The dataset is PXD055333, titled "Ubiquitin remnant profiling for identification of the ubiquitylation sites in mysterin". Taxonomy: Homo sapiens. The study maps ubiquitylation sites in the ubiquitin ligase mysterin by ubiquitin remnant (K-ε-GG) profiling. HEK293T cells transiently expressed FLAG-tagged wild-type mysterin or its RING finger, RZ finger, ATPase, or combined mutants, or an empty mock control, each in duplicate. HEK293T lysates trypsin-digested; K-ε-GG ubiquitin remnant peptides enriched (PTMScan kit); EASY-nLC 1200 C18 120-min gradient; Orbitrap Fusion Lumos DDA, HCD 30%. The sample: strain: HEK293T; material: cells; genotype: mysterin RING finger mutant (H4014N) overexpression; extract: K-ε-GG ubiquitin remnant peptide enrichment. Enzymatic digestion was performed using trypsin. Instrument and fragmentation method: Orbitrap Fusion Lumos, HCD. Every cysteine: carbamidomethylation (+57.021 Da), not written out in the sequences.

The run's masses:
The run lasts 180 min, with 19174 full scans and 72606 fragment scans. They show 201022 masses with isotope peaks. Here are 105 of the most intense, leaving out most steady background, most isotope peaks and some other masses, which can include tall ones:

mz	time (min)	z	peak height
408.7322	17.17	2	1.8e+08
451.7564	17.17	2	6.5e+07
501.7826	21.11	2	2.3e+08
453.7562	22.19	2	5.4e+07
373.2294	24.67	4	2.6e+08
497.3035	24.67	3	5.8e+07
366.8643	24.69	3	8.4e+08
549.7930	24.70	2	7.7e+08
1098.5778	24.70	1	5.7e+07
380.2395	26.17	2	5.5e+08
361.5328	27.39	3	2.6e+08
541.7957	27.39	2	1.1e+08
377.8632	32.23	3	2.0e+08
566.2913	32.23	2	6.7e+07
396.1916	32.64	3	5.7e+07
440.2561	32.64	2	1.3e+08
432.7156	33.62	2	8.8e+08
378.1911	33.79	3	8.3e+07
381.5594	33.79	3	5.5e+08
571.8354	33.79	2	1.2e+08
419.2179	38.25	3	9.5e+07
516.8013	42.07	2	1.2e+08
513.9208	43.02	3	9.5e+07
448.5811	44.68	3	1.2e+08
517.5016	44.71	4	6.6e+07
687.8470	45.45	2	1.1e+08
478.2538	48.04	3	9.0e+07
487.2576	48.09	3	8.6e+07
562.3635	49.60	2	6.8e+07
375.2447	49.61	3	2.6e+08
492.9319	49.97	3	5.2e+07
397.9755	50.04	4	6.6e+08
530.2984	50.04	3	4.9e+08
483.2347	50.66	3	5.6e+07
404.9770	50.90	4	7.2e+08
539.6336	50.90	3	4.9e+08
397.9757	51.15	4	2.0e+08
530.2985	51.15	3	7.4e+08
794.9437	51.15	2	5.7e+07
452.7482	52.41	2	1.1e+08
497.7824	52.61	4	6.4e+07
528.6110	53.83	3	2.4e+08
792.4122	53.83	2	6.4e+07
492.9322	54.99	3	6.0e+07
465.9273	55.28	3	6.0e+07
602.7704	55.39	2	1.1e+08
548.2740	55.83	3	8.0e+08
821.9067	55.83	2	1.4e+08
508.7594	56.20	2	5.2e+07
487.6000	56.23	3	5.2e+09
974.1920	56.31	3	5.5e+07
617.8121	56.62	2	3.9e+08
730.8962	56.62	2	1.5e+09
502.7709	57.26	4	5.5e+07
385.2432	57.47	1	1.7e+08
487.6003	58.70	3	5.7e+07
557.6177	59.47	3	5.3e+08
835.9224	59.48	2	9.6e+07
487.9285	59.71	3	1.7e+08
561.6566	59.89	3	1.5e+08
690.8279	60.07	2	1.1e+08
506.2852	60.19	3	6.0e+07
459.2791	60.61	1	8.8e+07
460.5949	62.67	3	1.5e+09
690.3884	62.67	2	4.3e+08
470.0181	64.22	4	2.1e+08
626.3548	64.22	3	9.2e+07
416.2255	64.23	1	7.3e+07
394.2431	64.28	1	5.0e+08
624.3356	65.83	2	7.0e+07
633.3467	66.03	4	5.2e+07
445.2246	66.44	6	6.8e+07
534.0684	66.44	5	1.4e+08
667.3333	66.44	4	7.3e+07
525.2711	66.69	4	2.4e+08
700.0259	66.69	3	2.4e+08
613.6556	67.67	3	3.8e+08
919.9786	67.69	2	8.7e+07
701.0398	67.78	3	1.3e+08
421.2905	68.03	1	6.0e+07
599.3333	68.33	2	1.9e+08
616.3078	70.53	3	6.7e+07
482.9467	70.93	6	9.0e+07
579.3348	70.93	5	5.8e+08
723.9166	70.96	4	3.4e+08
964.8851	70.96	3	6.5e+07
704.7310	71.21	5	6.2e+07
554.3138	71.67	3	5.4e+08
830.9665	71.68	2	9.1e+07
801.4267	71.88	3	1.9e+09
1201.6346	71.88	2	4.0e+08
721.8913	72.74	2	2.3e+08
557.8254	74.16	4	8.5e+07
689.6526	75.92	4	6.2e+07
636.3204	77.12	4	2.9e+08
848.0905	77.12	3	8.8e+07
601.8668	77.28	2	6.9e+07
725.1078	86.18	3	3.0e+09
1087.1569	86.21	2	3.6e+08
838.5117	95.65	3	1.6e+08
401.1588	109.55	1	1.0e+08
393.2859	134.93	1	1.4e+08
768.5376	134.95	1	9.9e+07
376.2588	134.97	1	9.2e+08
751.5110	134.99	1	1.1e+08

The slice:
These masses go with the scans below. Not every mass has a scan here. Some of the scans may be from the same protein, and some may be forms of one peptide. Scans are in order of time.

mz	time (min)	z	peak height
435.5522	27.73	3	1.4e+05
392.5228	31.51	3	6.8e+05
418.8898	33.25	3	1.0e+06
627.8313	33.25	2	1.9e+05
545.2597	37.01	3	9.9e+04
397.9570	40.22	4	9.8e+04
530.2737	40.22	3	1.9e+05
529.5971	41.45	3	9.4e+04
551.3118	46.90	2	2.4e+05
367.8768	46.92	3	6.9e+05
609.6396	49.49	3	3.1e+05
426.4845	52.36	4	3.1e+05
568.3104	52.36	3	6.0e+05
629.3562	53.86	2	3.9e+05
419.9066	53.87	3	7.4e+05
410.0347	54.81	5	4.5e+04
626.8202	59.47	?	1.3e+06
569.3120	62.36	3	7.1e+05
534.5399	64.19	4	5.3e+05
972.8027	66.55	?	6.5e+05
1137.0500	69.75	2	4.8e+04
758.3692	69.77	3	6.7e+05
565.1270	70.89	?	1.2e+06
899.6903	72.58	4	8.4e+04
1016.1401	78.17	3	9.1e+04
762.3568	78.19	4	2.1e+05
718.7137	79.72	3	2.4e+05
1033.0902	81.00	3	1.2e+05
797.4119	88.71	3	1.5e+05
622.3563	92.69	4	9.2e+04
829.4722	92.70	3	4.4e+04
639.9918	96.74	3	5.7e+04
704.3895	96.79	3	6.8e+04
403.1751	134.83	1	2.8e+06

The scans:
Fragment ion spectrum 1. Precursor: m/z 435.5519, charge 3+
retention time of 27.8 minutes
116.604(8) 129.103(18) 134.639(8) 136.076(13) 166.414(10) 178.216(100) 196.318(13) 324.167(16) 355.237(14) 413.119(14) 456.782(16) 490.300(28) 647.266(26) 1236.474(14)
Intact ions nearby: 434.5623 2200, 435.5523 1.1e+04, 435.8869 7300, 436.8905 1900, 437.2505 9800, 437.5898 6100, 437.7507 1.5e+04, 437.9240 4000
Peak annotations: y1-18 = 129.103 | imm(Y) = 136.076 | b3 = 324.167 | y3 = 490.300 | b5 = 647.266
Sequence: SVHYCPATK[GG]K
Certainty: 90%

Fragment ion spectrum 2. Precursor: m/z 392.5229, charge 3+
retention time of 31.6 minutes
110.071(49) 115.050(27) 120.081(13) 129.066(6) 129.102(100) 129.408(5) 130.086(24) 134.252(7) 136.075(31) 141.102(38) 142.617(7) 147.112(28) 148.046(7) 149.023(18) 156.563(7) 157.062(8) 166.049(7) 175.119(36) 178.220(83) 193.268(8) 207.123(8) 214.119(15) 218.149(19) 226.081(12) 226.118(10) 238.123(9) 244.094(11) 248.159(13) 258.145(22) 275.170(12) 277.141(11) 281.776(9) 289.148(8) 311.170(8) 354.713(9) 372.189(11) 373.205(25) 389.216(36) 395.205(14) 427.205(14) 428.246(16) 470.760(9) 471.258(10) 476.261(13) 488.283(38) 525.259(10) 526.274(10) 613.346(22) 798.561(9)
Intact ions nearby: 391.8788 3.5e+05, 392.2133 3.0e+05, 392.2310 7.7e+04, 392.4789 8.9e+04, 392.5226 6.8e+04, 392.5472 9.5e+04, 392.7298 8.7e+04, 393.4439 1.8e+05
Peak annotations: no assignments
Sequence: no peptide assigned

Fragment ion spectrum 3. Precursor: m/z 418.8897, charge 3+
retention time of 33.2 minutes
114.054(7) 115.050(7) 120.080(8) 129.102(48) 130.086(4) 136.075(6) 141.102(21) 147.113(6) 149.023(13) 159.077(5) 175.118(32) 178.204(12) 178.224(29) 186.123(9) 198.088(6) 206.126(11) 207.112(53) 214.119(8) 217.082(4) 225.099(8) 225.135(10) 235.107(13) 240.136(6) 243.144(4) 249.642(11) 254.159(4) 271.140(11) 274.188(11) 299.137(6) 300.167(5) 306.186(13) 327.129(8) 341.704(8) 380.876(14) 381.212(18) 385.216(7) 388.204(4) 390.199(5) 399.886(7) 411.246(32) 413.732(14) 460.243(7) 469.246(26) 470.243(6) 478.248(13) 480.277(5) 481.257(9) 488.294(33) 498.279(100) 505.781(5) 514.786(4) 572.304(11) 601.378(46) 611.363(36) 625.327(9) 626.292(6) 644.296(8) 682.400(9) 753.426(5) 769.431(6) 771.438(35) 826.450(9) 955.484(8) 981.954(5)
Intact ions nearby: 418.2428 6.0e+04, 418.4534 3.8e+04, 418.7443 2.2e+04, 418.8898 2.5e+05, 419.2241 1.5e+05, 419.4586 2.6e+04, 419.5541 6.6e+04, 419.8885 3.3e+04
Peak annotations: int. SA = 159.077 | y1 = 175.118 | y3(2+) = 206.126 | int. SH = 225.099 | b4-17(2+) = 235.107 | y4(2+) = 249.642 | y2 = 274.188 | b2 = 300.167 | y5(2+) = 306.186 | y6(2+) = 341.704 | y7(2+) = 385.216 | y10(3+) = 399.886 | y3 = 411.246 | y8(2+) = 413.732 | y9-18(2+) = 469.246 | y9(2+) = 478.248 | y4-17 = 481.257 | y4 = 498.279 | y5 = 611.363 | b6-18 = 626.292 | b6 = 644.296 | y6 = 682.400 | y7 = 769.431 | y8 = 826.450 | y9 = 955.484
Sequence: GK[GG]EGSALSHVR
Certainty: 99%

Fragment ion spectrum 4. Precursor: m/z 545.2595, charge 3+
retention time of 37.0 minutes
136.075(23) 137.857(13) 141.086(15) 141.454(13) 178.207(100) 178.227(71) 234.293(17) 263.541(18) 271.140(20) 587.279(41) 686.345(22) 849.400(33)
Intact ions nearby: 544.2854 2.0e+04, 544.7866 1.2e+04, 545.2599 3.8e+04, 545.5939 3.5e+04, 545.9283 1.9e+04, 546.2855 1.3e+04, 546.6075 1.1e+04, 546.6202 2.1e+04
Peak annotations: imm(Y) = 136.075 | y5 = 587.279 | y6 = 686.345 | y7 = 849.400
Sequence: GK[GG]PEQMYVSSEHK
Certainty: 90%

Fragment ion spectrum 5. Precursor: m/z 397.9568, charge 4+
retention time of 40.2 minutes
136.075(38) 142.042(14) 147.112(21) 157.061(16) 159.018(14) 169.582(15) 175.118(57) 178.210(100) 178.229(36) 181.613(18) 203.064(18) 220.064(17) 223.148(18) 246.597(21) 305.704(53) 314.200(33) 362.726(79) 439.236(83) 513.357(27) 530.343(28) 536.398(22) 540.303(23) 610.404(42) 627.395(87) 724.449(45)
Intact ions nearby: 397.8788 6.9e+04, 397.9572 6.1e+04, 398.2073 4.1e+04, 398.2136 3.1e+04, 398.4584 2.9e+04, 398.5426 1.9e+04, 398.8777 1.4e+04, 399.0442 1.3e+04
Peak annotations: y1 = 175.118 | y4(2+) = 314.200 | y5(2+) = 362.726 | y3 = 530.343 | y4 = 627.395 | y5 = 724.449
Sequence: KFSAGGDSDPPLK[GG]R
Certainty: 90%

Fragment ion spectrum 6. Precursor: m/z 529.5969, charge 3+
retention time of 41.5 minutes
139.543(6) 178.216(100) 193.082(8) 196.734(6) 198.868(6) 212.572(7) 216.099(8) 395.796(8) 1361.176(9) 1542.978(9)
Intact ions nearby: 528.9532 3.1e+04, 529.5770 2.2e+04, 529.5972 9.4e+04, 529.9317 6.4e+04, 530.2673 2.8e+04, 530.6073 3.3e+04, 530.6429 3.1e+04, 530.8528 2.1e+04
Peak annotations: y2 = 193.082 | b2 = 216.099
Sequence: SQAQQPQK[GG]EAALSS
Certainty: 60%

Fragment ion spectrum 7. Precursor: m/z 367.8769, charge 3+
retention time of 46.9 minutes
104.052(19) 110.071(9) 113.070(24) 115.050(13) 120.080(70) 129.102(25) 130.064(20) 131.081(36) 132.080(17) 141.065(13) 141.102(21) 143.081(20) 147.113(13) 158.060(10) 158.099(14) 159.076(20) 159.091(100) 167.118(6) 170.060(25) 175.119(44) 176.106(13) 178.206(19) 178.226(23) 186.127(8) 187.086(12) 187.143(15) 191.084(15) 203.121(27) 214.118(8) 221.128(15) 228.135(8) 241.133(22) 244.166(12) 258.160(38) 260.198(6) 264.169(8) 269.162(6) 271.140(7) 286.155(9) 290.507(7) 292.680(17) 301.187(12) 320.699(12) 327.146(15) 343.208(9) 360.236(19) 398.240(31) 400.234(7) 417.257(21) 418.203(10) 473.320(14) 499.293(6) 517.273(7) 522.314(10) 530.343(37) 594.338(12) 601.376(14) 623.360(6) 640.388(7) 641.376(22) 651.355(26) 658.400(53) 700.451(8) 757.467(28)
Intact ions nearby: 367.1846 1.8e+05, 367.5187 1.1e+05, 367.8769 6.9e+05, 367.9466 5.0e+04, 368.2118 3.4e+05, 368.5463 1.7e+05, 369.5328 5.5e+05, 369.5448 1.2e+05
Peak annotations: a2 = 131.081 | b2-18 = 141.065 | b2 = 159.076 | imm(W) = 159.091 | y1 = 175.119 | b3-18 = 327.146 | y2-17 = 400.234 | y2 = 417.257 | y3 = 530.343 | y4-18 = 640.388 | y4-17 = 641.376 | y4 = 658.400 | y5 = 757.467
Sequence: GTWVQLK[GG]R
Certainty: 99%

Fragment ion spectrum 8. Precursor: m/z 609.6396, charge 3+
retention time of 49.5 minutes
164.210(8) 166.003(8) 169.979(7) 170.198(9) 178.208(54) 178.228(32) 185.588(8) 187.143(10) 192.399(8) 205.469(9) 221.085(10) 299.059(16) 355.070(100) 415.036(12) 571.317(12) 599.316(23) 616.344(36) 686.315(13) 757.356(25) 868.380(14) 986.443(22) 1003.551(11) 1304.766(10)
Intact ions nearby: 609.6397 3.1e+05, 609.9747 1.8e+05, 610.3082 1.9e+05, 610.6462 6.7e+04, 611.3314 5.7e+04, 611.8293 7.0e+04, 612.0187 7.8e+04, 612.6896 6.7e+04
Peak annotations: a5 = 571.317 | b5 = 599.316 | y5 = 686.315 | y6 = 757.356 | y7-17 = 868.380 | y8 = 986.443
Sequence: RAEELK[GG]TQANDYFK
Certainty: 90%

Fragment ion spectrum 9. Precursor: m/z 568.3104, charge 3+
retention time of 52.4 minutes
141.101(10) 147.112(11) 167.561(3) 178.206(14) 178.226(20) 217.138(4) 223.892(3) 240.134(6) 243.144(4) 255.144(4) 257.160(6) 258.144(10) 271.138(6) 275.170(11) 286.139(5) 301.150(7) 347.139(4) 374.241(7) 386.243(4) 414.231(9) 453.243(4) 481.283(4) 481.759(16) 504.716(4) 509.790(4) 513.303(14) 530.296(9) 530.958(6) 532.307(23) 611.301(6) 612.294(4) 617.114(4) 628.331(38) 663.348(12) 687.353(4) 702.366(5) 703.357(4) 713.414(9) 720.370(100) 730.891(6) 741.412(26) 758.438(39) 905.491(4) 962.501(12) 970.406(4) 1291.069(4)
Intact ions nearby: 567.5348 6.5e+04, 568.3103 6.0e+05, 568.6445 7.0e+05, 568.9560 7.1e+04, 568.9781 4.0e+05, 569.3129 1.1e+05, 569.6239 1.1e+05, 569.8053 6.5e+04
Peak annotations: y1 = 147.112 | b5(2+) = 257.160 | y2-17 = 258.144 | y2 = 275.170 | int. GDI = 286.139 | b3 = 301.150 | int. GMGT = 347.139 | y3 = 374.241 | b4 = 414.231 | y8(2+) = 481.759 | b5 = 513.303 | y5 = 532.307 | b6-17 = 611.301 | b6 = 628.331 | y6 = 663.348 | y7-18 = 702.366 | y7-17 = 703.357 | a7 = 713.414 | y7 = 720.370 | b7 = 741.412 | y8 = 962.501
Sequence: KGDIVDIK[GG]GMGTVQK
Certainty: 99%

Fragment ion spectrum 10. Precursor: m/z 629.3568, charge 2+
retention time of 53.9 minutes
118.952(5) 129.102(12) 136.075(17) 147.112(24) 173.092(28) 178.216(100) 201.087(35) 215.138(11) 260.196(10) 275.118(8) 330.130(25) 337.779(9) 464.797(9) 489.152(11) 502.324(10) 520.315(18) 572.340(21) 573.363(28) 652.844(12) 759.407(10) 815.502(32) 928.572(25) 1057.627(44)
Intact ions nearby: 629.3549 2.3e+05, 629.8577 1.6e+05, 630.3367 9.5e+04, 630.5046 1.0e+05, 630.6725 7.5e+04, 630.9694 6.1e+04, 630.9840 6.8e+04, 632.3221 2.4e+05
Peak annotations: y1-18 = 129.102 | y1 = 147.112 | a2 = 173.092 | b2 = 201.087 | y2 = 260.196 | b3 = 330.130 | y7(2+) = 464.797 | y4 = 502.324 | y8-18(2+) = 520.315 | y5 = 573.363 | y6 = 815.502 | y7 = 928.572 | y8 = 1057.627
Sequence: AEELK[GG]AELLK
Certainty: 99%

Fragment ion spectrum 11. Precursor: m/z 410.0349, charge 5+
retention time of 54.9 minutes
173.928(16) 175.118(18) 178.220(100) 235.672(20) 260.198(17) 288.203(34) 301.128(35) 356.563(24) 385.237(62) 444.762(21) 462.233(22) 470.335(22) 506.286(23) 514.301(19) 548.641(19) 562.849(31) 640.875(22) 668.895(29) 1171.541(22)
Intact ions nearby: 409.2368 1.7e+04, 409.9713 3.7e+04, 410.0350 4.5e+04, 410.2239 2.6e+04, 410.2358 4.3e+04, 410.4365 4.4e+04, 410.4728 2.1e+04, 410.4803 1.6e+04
Peak annotations: y1 = 175.118 | y2 = 288.203 | y6(2+) = 385.237 | y4 = 514.301 | y8(2+) = 562.849 | y10(2+) = 668.895
Sequence: IGTLHTSPDLK[GG]VRPELR
Certainty: 90%

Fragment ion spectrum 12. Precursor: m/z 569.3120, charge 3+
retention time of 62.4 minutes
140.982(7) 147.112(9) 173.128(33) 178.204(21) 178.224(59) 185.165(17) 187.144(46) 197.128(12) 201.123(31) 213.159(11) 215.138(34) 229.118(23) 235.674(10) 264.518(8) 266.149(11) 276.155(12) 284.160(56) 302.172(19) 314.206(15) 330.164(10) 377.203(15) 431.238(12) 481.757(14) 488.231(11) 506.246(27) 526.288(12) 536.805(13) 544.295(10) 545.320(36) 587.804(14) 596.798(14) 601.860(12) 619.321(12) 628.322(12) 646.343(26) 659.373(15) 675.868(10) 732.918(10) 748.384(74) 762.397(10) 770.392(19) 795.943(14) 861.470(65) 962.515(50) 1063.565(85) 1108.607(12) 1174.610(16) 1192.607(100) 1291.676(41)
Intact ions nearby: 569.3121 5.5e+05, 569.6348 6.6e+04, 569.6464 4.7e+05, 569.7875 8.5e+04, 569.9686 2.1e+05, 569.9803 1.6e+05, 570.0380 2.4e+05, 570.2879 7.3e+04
Peak annotations: y1 = 147.112 | a2 = 173.128 | int. LV-28 = 185.165 | int. TL-28 = 187.144 | int. TL-18 = 197.128 | b2 = 201.123 | int. LV = 213.159 | int. TL = 215.138 | int. VE = 229.118 | y2 = 276.155 | b3-18 = 284.160 | b3 = 302.172 | int. TLV = 314.206 | int. VET = 330.164 | y3 = 377.203 | y6(2+) = 431.238 | y7(2+) = 481.757 | y4-18 = 488.231 | y4 = 506.246 | y9-18(2+) = 587.804 | y10(2+) = 646.343 | y5 = 748.384 | y6 = 861.470 | y7 = 962.515 | y8 = 1063.565 | y9 = 1192.607 | y10 = 1291.676
Sequence: LSTLVETTLK[GG]ETEK
Certainty: 99%

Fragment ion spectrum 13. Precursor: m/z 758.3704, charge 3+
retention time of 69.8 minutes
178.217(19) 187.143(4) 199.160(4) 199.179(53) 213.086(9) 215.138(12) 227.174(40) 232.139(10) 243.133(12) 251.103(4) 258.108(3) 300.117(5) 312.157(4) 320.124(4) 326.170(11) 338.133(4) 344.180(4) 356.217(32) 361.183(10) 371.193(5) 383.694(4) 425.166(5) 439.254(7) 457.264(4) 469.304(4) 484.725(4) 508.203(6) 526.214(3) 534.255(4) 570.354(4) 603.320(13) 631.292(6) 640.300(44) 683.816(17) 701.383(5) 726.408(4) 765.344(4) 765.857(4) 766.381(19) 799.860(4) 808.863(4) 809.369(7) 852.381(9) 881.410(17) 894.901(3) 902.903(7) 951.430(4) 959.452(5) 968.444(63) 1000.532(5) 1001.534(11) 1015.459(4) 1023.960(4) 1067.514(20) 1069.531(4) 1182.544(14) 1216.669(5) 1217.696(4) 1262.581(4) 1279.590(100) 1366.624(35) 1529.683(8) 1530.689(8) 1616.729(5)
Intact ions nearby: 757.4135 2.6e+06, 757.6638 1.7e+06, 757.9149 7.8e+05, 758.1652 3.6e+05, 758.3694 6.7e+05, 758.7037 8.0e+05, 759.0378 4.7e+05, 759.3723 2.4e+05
Peak annotations: int. LT-28 = 187.143 | a2 = 199.179 | int. PD = 213.086 | int. LT = 215.138 | b2 = 227.174 | y2 = 232.139 | int. LE = 243.133 | int. SY = 251.103 | int. SPD = 300.117 | int. PDV = 312.157 | int. SSY-18 = 320.124 | int. ELT-18 = 326.170 | int. SSY = 338.133 | int. ELT = 344.180 | b3 = 356.217 | y3 = 361.183 | y5(2+) = 383.694 | int. SSYS = 425.166 | int. LELT = 457.264 | b4 = 469.304 | y7(2+) = 484.725 | y8(2+) = 534.255 | b5 = 570.354 | y4 = 603.320 | y10-18(2+) = 631.292 | y10(2+) = 640.300 | y11(2+) = 683.816 | b7-18 = 726.408 | y12(2+) = 765.344 | y5 = 766.381 | y13-18(2+) = 799.860 | y13(2+) = 808.863 | y13(2+) iso1 = 809.369 | y14(2+) = 852.381 | y6 = 881.410 | y15(2+) = 902.903 | y7-17 = 951.430 | y16(2+) = 959.452 | y7 = 968.444 | y17-17(2+) = 1015.459 | y17(2+) = 1023.960 | y8 = 1067.514 | y9 = 1182.544 | y10-17 = 1262.581 | y10 = 1279.590 | y11 = 1366.624 | y12 = 1529.683 | y12 iso1 = 1530.689 | y13 = 1616.729
Sequence: LLELTSSYSPDVSDYK[GG]EGR
Certainty: 99%

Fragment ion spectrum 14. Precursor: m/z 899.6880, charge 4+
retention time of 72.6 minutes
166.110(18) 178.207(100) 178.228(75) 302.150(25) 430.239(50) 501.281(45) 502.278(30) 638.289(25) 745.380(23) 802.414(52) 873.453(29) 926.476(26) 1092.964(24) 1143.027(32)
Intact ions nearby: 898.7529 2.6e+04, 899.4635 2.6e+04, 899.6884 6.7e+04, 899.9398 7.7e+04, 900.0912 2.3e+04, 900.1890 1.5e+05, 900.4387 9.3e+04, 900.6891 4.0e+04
Peak annotations: y4 = 430.239 | y5 = 501.281 | y8 = 802.414 | y9 = 873.453
Sequence: MQTDK[GG]PFDQTTISLQMGTNKGASQAGMLAPGTR
Certainty: 35%
Other possibilities: MQTDKPFDQTTISLQMGTNK[GG]GASQAGMLAPGTR - 20%

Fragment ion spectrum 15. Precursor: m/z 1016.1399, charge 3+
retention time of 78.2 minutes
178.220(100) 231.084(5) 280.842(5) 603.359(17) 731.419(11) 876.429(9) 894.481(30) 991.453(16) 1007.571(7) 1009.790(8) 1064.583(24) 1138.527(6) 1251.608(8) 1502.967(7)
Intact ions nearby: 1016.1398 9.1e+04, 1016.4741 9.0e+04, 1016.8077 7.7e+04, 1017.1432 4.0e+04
Peak annotations: y4 = 603.359 | y5 = 731.419 | b7 = 876.429 | y6 = 894.481 | b8 = 991.453 | y7 = 1007.571 | y8 = 1064.583 | b9 = 1138.527 | b10 = 1251.608
Sequence: EAQRDYLDFLDDEEDQGIYQSK[GG]VR
Certainty: 90%

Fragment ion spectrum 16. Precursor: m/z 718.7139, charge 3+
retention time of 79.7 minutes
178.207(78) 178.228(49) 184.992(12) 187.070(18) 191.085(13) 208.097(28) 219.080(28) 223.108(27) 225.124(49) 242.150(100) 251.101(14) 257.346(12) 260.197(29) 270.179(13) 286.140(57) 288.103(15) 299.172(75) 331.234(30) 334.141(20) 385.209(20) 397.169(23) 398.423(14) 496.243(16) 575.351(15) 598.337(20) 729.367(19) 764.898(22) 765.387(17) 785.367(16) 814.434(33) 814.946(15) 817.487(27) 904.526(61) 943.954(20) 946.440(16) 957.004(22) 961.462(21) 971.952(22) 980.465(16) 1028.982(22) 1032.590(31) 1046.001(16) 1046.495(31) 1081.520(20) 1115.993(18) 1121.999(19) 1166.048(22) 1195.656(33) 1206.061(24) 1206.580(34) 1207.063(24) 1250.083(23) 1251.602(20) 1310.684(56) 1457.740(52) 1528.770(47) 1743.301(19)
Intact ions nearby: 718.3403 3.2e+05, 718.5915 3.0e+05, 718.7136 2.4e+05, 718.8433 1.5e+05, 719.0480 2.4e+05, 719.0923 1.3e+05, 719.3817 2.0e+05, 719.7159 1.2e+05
Peak annotations: int. GE = 187.070 | b2-17 = 225.124 | b2 = 242.150 | y2 = 260.197 | int. VVA = 270.179 | int. GEV = 286.140 | b3 = 299.172 | y3 = 331.234 | int. AFD = 334.141 | int. GEVV = 385.209 | y5 = 575.351 | y9(2+) = 598.337 | y11(2+) = 729.367 | y12(2+) = 764.898 | y13(2+) = 814.434 | y6 = 817.487 | y7 = 904.526 | y16(2+) = 957.004 | y8 = 1032.590 | y9 = 1195.656 | y10 = 1310.684 | y11 = 1457.740 | y12 = 1528.770
Sequence: LQGEVVAFDYQSK[GG]MLALK
Certainty: 99%

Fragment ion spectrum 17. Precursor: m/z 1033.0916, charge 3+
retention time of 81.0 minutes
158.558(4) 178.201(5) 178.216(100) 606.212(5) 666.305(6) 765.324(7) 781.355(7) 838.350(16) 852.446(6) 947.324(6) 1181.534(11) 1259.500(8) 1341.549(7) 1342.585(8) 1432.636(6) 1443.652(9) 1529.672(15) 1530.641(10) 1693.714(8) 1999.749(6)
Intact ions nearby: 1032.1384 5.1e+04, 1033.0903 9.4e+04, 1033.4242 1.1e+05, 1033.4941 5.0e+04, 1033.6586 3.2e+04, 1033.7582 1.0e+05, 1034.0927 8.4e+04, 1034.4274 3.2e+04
Peak annotations: y5 = 666.305 | y12(2+) = 765.324 | y7 = 838.350 | b8-17 = 947.324 | y9 = 1181.534 | y10 = 1341.549 | y12 = 1529.672 | b16-18 = 1999.749
Sequence: PNQGEDCYFFFYSTCTK[GG]GDSCPFR
Certainty: 60%

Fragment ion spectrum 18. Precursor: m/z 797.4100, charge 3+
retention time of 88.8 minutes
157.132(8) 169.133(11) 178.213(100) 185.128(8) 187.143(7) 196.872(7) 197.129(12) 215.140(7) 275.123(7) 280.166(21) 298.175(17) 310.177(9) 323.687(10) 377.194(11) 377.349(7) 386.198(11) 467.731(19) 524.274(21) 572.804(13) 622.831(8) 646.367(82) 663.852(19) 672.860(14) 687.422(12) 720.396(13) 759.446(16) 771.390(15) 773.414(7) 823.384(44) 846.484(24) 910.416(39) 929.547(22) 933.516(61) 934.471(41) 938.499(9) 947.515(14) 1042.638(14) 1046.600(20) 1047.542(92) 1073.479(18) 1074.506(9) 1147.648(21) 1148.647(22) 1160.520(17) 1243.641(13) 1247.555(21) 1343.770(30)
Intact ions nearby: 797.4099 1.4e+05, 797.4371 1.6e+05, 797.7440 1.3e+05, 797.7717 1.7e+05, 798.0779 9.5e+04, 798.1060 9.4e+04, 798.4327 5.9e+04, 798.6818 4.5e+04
Peak annotations: a2 = 157.132 | b2 = 185.128 | y2 = 310.177 | b5 = 687.422 | y7 = 823.384 | y8 = 910.416 | b7 = 929.547 | b8 = 1042.638 | y9 = 1073.479 | y10 = 1160.520 | y11 = 1247.555
Sequence: IAFK[GG]LLELTSSYSPDVSDYK
Certainty: 98%
Probably mixed in: HHGPQTLYLPVTLSSIPVFQR/3 at m/z 797.44, with y5 = 646.367 | b7 = 771.390 | y7 = 846.484 | y8 = 933.516 | y9 = 1046.600 | b9 = 1047.542 | y10 = 1147.648 | y12 = 1343.770

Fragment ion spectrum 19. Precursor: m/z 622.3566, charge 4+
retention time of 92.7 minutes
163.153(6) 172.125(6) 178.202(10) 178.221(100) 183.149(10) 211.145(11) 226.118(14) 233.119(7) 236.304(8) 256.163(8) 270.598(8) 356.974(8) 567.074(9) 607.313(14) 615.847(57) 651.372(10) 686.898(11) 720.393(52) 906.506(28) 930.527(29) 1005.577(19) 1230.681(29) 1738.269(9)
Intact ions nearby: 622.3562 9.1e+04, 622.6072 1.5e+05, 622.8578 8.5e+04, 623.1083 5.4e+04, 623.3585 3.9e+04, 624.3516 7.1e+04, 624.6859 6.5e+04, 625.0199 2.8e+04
Peak annotations: int. LP-28 = 183.149 | int. LP = 211.145 | b2-18 = 226.118 | b5 = 607.313 | y10(2+) = 615.847 | y11(2+) = 651.372 | b6 = 720.393 | y7 = 906.506 | b8 = 930.527 | y8 = 1005.577 | y10 = 1230.681
Sequence: KDYSLLPLLAAAPQVGEK[GG]IAFK
Certainty: 90%

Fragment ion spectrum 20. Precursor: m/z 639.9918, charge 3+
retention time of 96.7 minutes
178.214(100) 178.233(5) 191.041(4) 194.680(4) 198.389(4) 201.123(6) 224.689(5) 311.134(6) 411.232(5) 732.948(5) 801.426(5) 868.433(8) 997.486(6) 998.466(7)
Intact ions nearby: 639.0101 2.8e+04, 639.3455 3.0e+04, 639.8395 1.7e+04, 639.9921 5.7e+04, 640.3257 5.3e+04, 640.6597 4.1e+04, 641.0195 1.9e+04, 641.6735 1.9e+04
Peak annotations: b2 = 201.123 | y6 = 868.433 | y7 = 997.486
Sequence: VTISFMK[GG]ELMQWYK
Certainty: 60%

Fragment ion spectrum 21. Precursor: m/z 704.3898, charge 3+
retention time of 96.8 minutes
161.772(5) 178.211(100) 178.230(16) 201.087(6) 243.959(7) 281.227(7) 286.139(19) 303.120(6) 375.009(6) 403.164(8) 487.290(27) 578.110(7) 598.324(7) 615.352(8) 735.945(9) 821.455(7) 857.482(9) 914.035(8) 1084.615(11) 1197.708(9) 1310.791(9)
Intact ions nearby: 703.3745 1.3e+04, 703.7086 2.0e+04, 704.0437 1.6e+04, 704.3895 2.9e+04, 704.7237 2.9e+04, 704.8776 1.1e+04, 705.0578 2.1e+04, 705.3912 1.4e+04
Peak annotations: b3 = 286.139 | y5 = 487.290 | y6-17 = 598.324 | y6 = 615.352 | y9 = 1084.615 | y10 = 1197.708 | y11 = 1310.791
Sequence: DGIILCELINK[GG]LQPGSVK
Certainty: 90%

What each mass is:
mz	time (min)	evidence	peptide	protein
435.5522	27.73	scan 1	SVHYCPATK[GG]K	MCM3
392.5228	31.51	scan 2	unknown	-
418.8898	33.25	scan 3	GK[GG]EGSALSHVR	LSM12
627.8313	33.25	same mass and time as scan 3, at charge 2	GK[GG]EGSALSHVR	LSM12
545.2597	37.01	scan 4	GK[GG]PEQMYVSSEHK	HPS5
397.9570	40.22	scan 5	KFSAGGDSDPPLK[GG]R	ZC3H11A
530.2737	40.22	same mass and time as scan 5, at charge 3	KFSAGGDSDPPLK[GG]R	ZC3H11A
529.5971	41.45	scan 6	SQAQQPQK[GG]EAALSS (uncertain)	LSM12, if the peptide is right
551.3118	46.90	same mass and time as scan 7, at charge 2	GTWVQLK[GG]R	RPL21
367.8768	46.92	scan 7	GTWVQLK[GG]R	RPL21
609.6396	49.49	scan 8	RAEELK[GG]TQANDYFK	PPP5C
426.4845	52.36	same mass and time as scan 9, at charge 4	KGDIVDIK[GG]GMGTVQK	RPL21
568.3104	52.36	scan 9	KGDIVDIK[GG]GMGTVQK	RPL21
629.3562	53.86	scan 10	AEELK[GG]AELLK	STAMBP
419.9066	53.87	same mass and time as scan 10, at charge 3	AEELK[GG]AELLK	STAMBP
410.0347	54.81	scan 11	IGTLHTSPDLK[GG]VRPELR	HPS5
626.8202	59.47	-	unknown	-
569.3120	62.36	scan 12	LSTLVETTLK[GG]ETEK	PPP5C
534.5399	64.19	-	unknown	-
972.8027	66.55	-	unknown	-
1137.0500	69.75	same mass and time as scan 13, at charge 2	LLELTSSYSPDVSDYK[GG]EGR	COIL
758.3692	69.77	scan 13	LLELTSSYSPDVSDYK[GG]EGR	COIL
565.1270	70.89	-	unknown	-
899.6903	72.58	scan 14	MQTDK[GG]PFDQTTISLQMGTNKGASQAGMLAPGTR (only a guess)	CNN3, if the peptide is right
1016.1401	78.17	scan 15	EAQRDYLDFLDDEEDQGIYQSK[GG]VR	MCM3
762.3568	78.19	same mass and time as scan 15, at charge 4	EAQRDYLDFLDDEEDQGIYQSK[GG]VR	MCM3
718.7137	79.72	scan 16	LQGEVVAFDYQSK[GG]MLALK	LSM12
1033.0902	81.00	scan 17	PNQGEDCYFFFYSTCTK[GG]GDSCPFR (uncertain)	ZC3H11A (or a close relative), if the peptide is right
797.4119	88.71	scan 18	IAFK[GG]LLELTSSYSPDVSDYK	COIL
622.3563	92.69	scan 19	KDYSLLPLLAAAPQVGEK[GG]IAFK	COIL
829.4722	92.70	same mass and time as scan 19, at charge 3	KDYSLLPLLAAAPQVGEK[GG]IAFK	COIL
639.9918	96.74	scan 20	VTISFMK[GG]ELMQWYK (uncertain)	PPP5C, if the peptide is right
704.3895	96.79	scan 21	DGIILCELINK[GG]LQPGSVK	CNN3
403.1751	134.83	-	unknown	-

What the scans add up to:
- Scans 1 and 15: 2 peptides of DNA replication licensing factor MCM3 (MCM3, P25205). These scans cover residues 14-37 and 144-153 of its 808 residues.
- Scans 3 and 16: 2 peptides of Protein LSM12 (LSM12, Q3MHD2). These scans cover residues 25-42 and 153-163 of its 195 residues. Scan 6 may belong here too.
- Scans 4 and 11: 2 peptides of BLOC-2 complex member HPS5 (HPS5, Q9UPZ3). These scans cover residues 110-122 and 557-573 of its 1129 residues.
- Scans 7 and 9: 2 peptides of Large ribosomal subunit protein eL21 (RPL21, P46778). These scans cover residues 36-50 and 123-130 of its 160 residues.
- Scans 8 and 12: 2 peptides of Serine/threonine-protein phosphatase 5 (PPP5C, P53041). These scans cover residues 27-40 and 223-236 of its 499 residues. Scan 20 may belong here too.
- Scans 13, 18 and 19: 3 peptides of Coilin (COIL, P38432). These scans cover residues 459-499 of its 576 residues.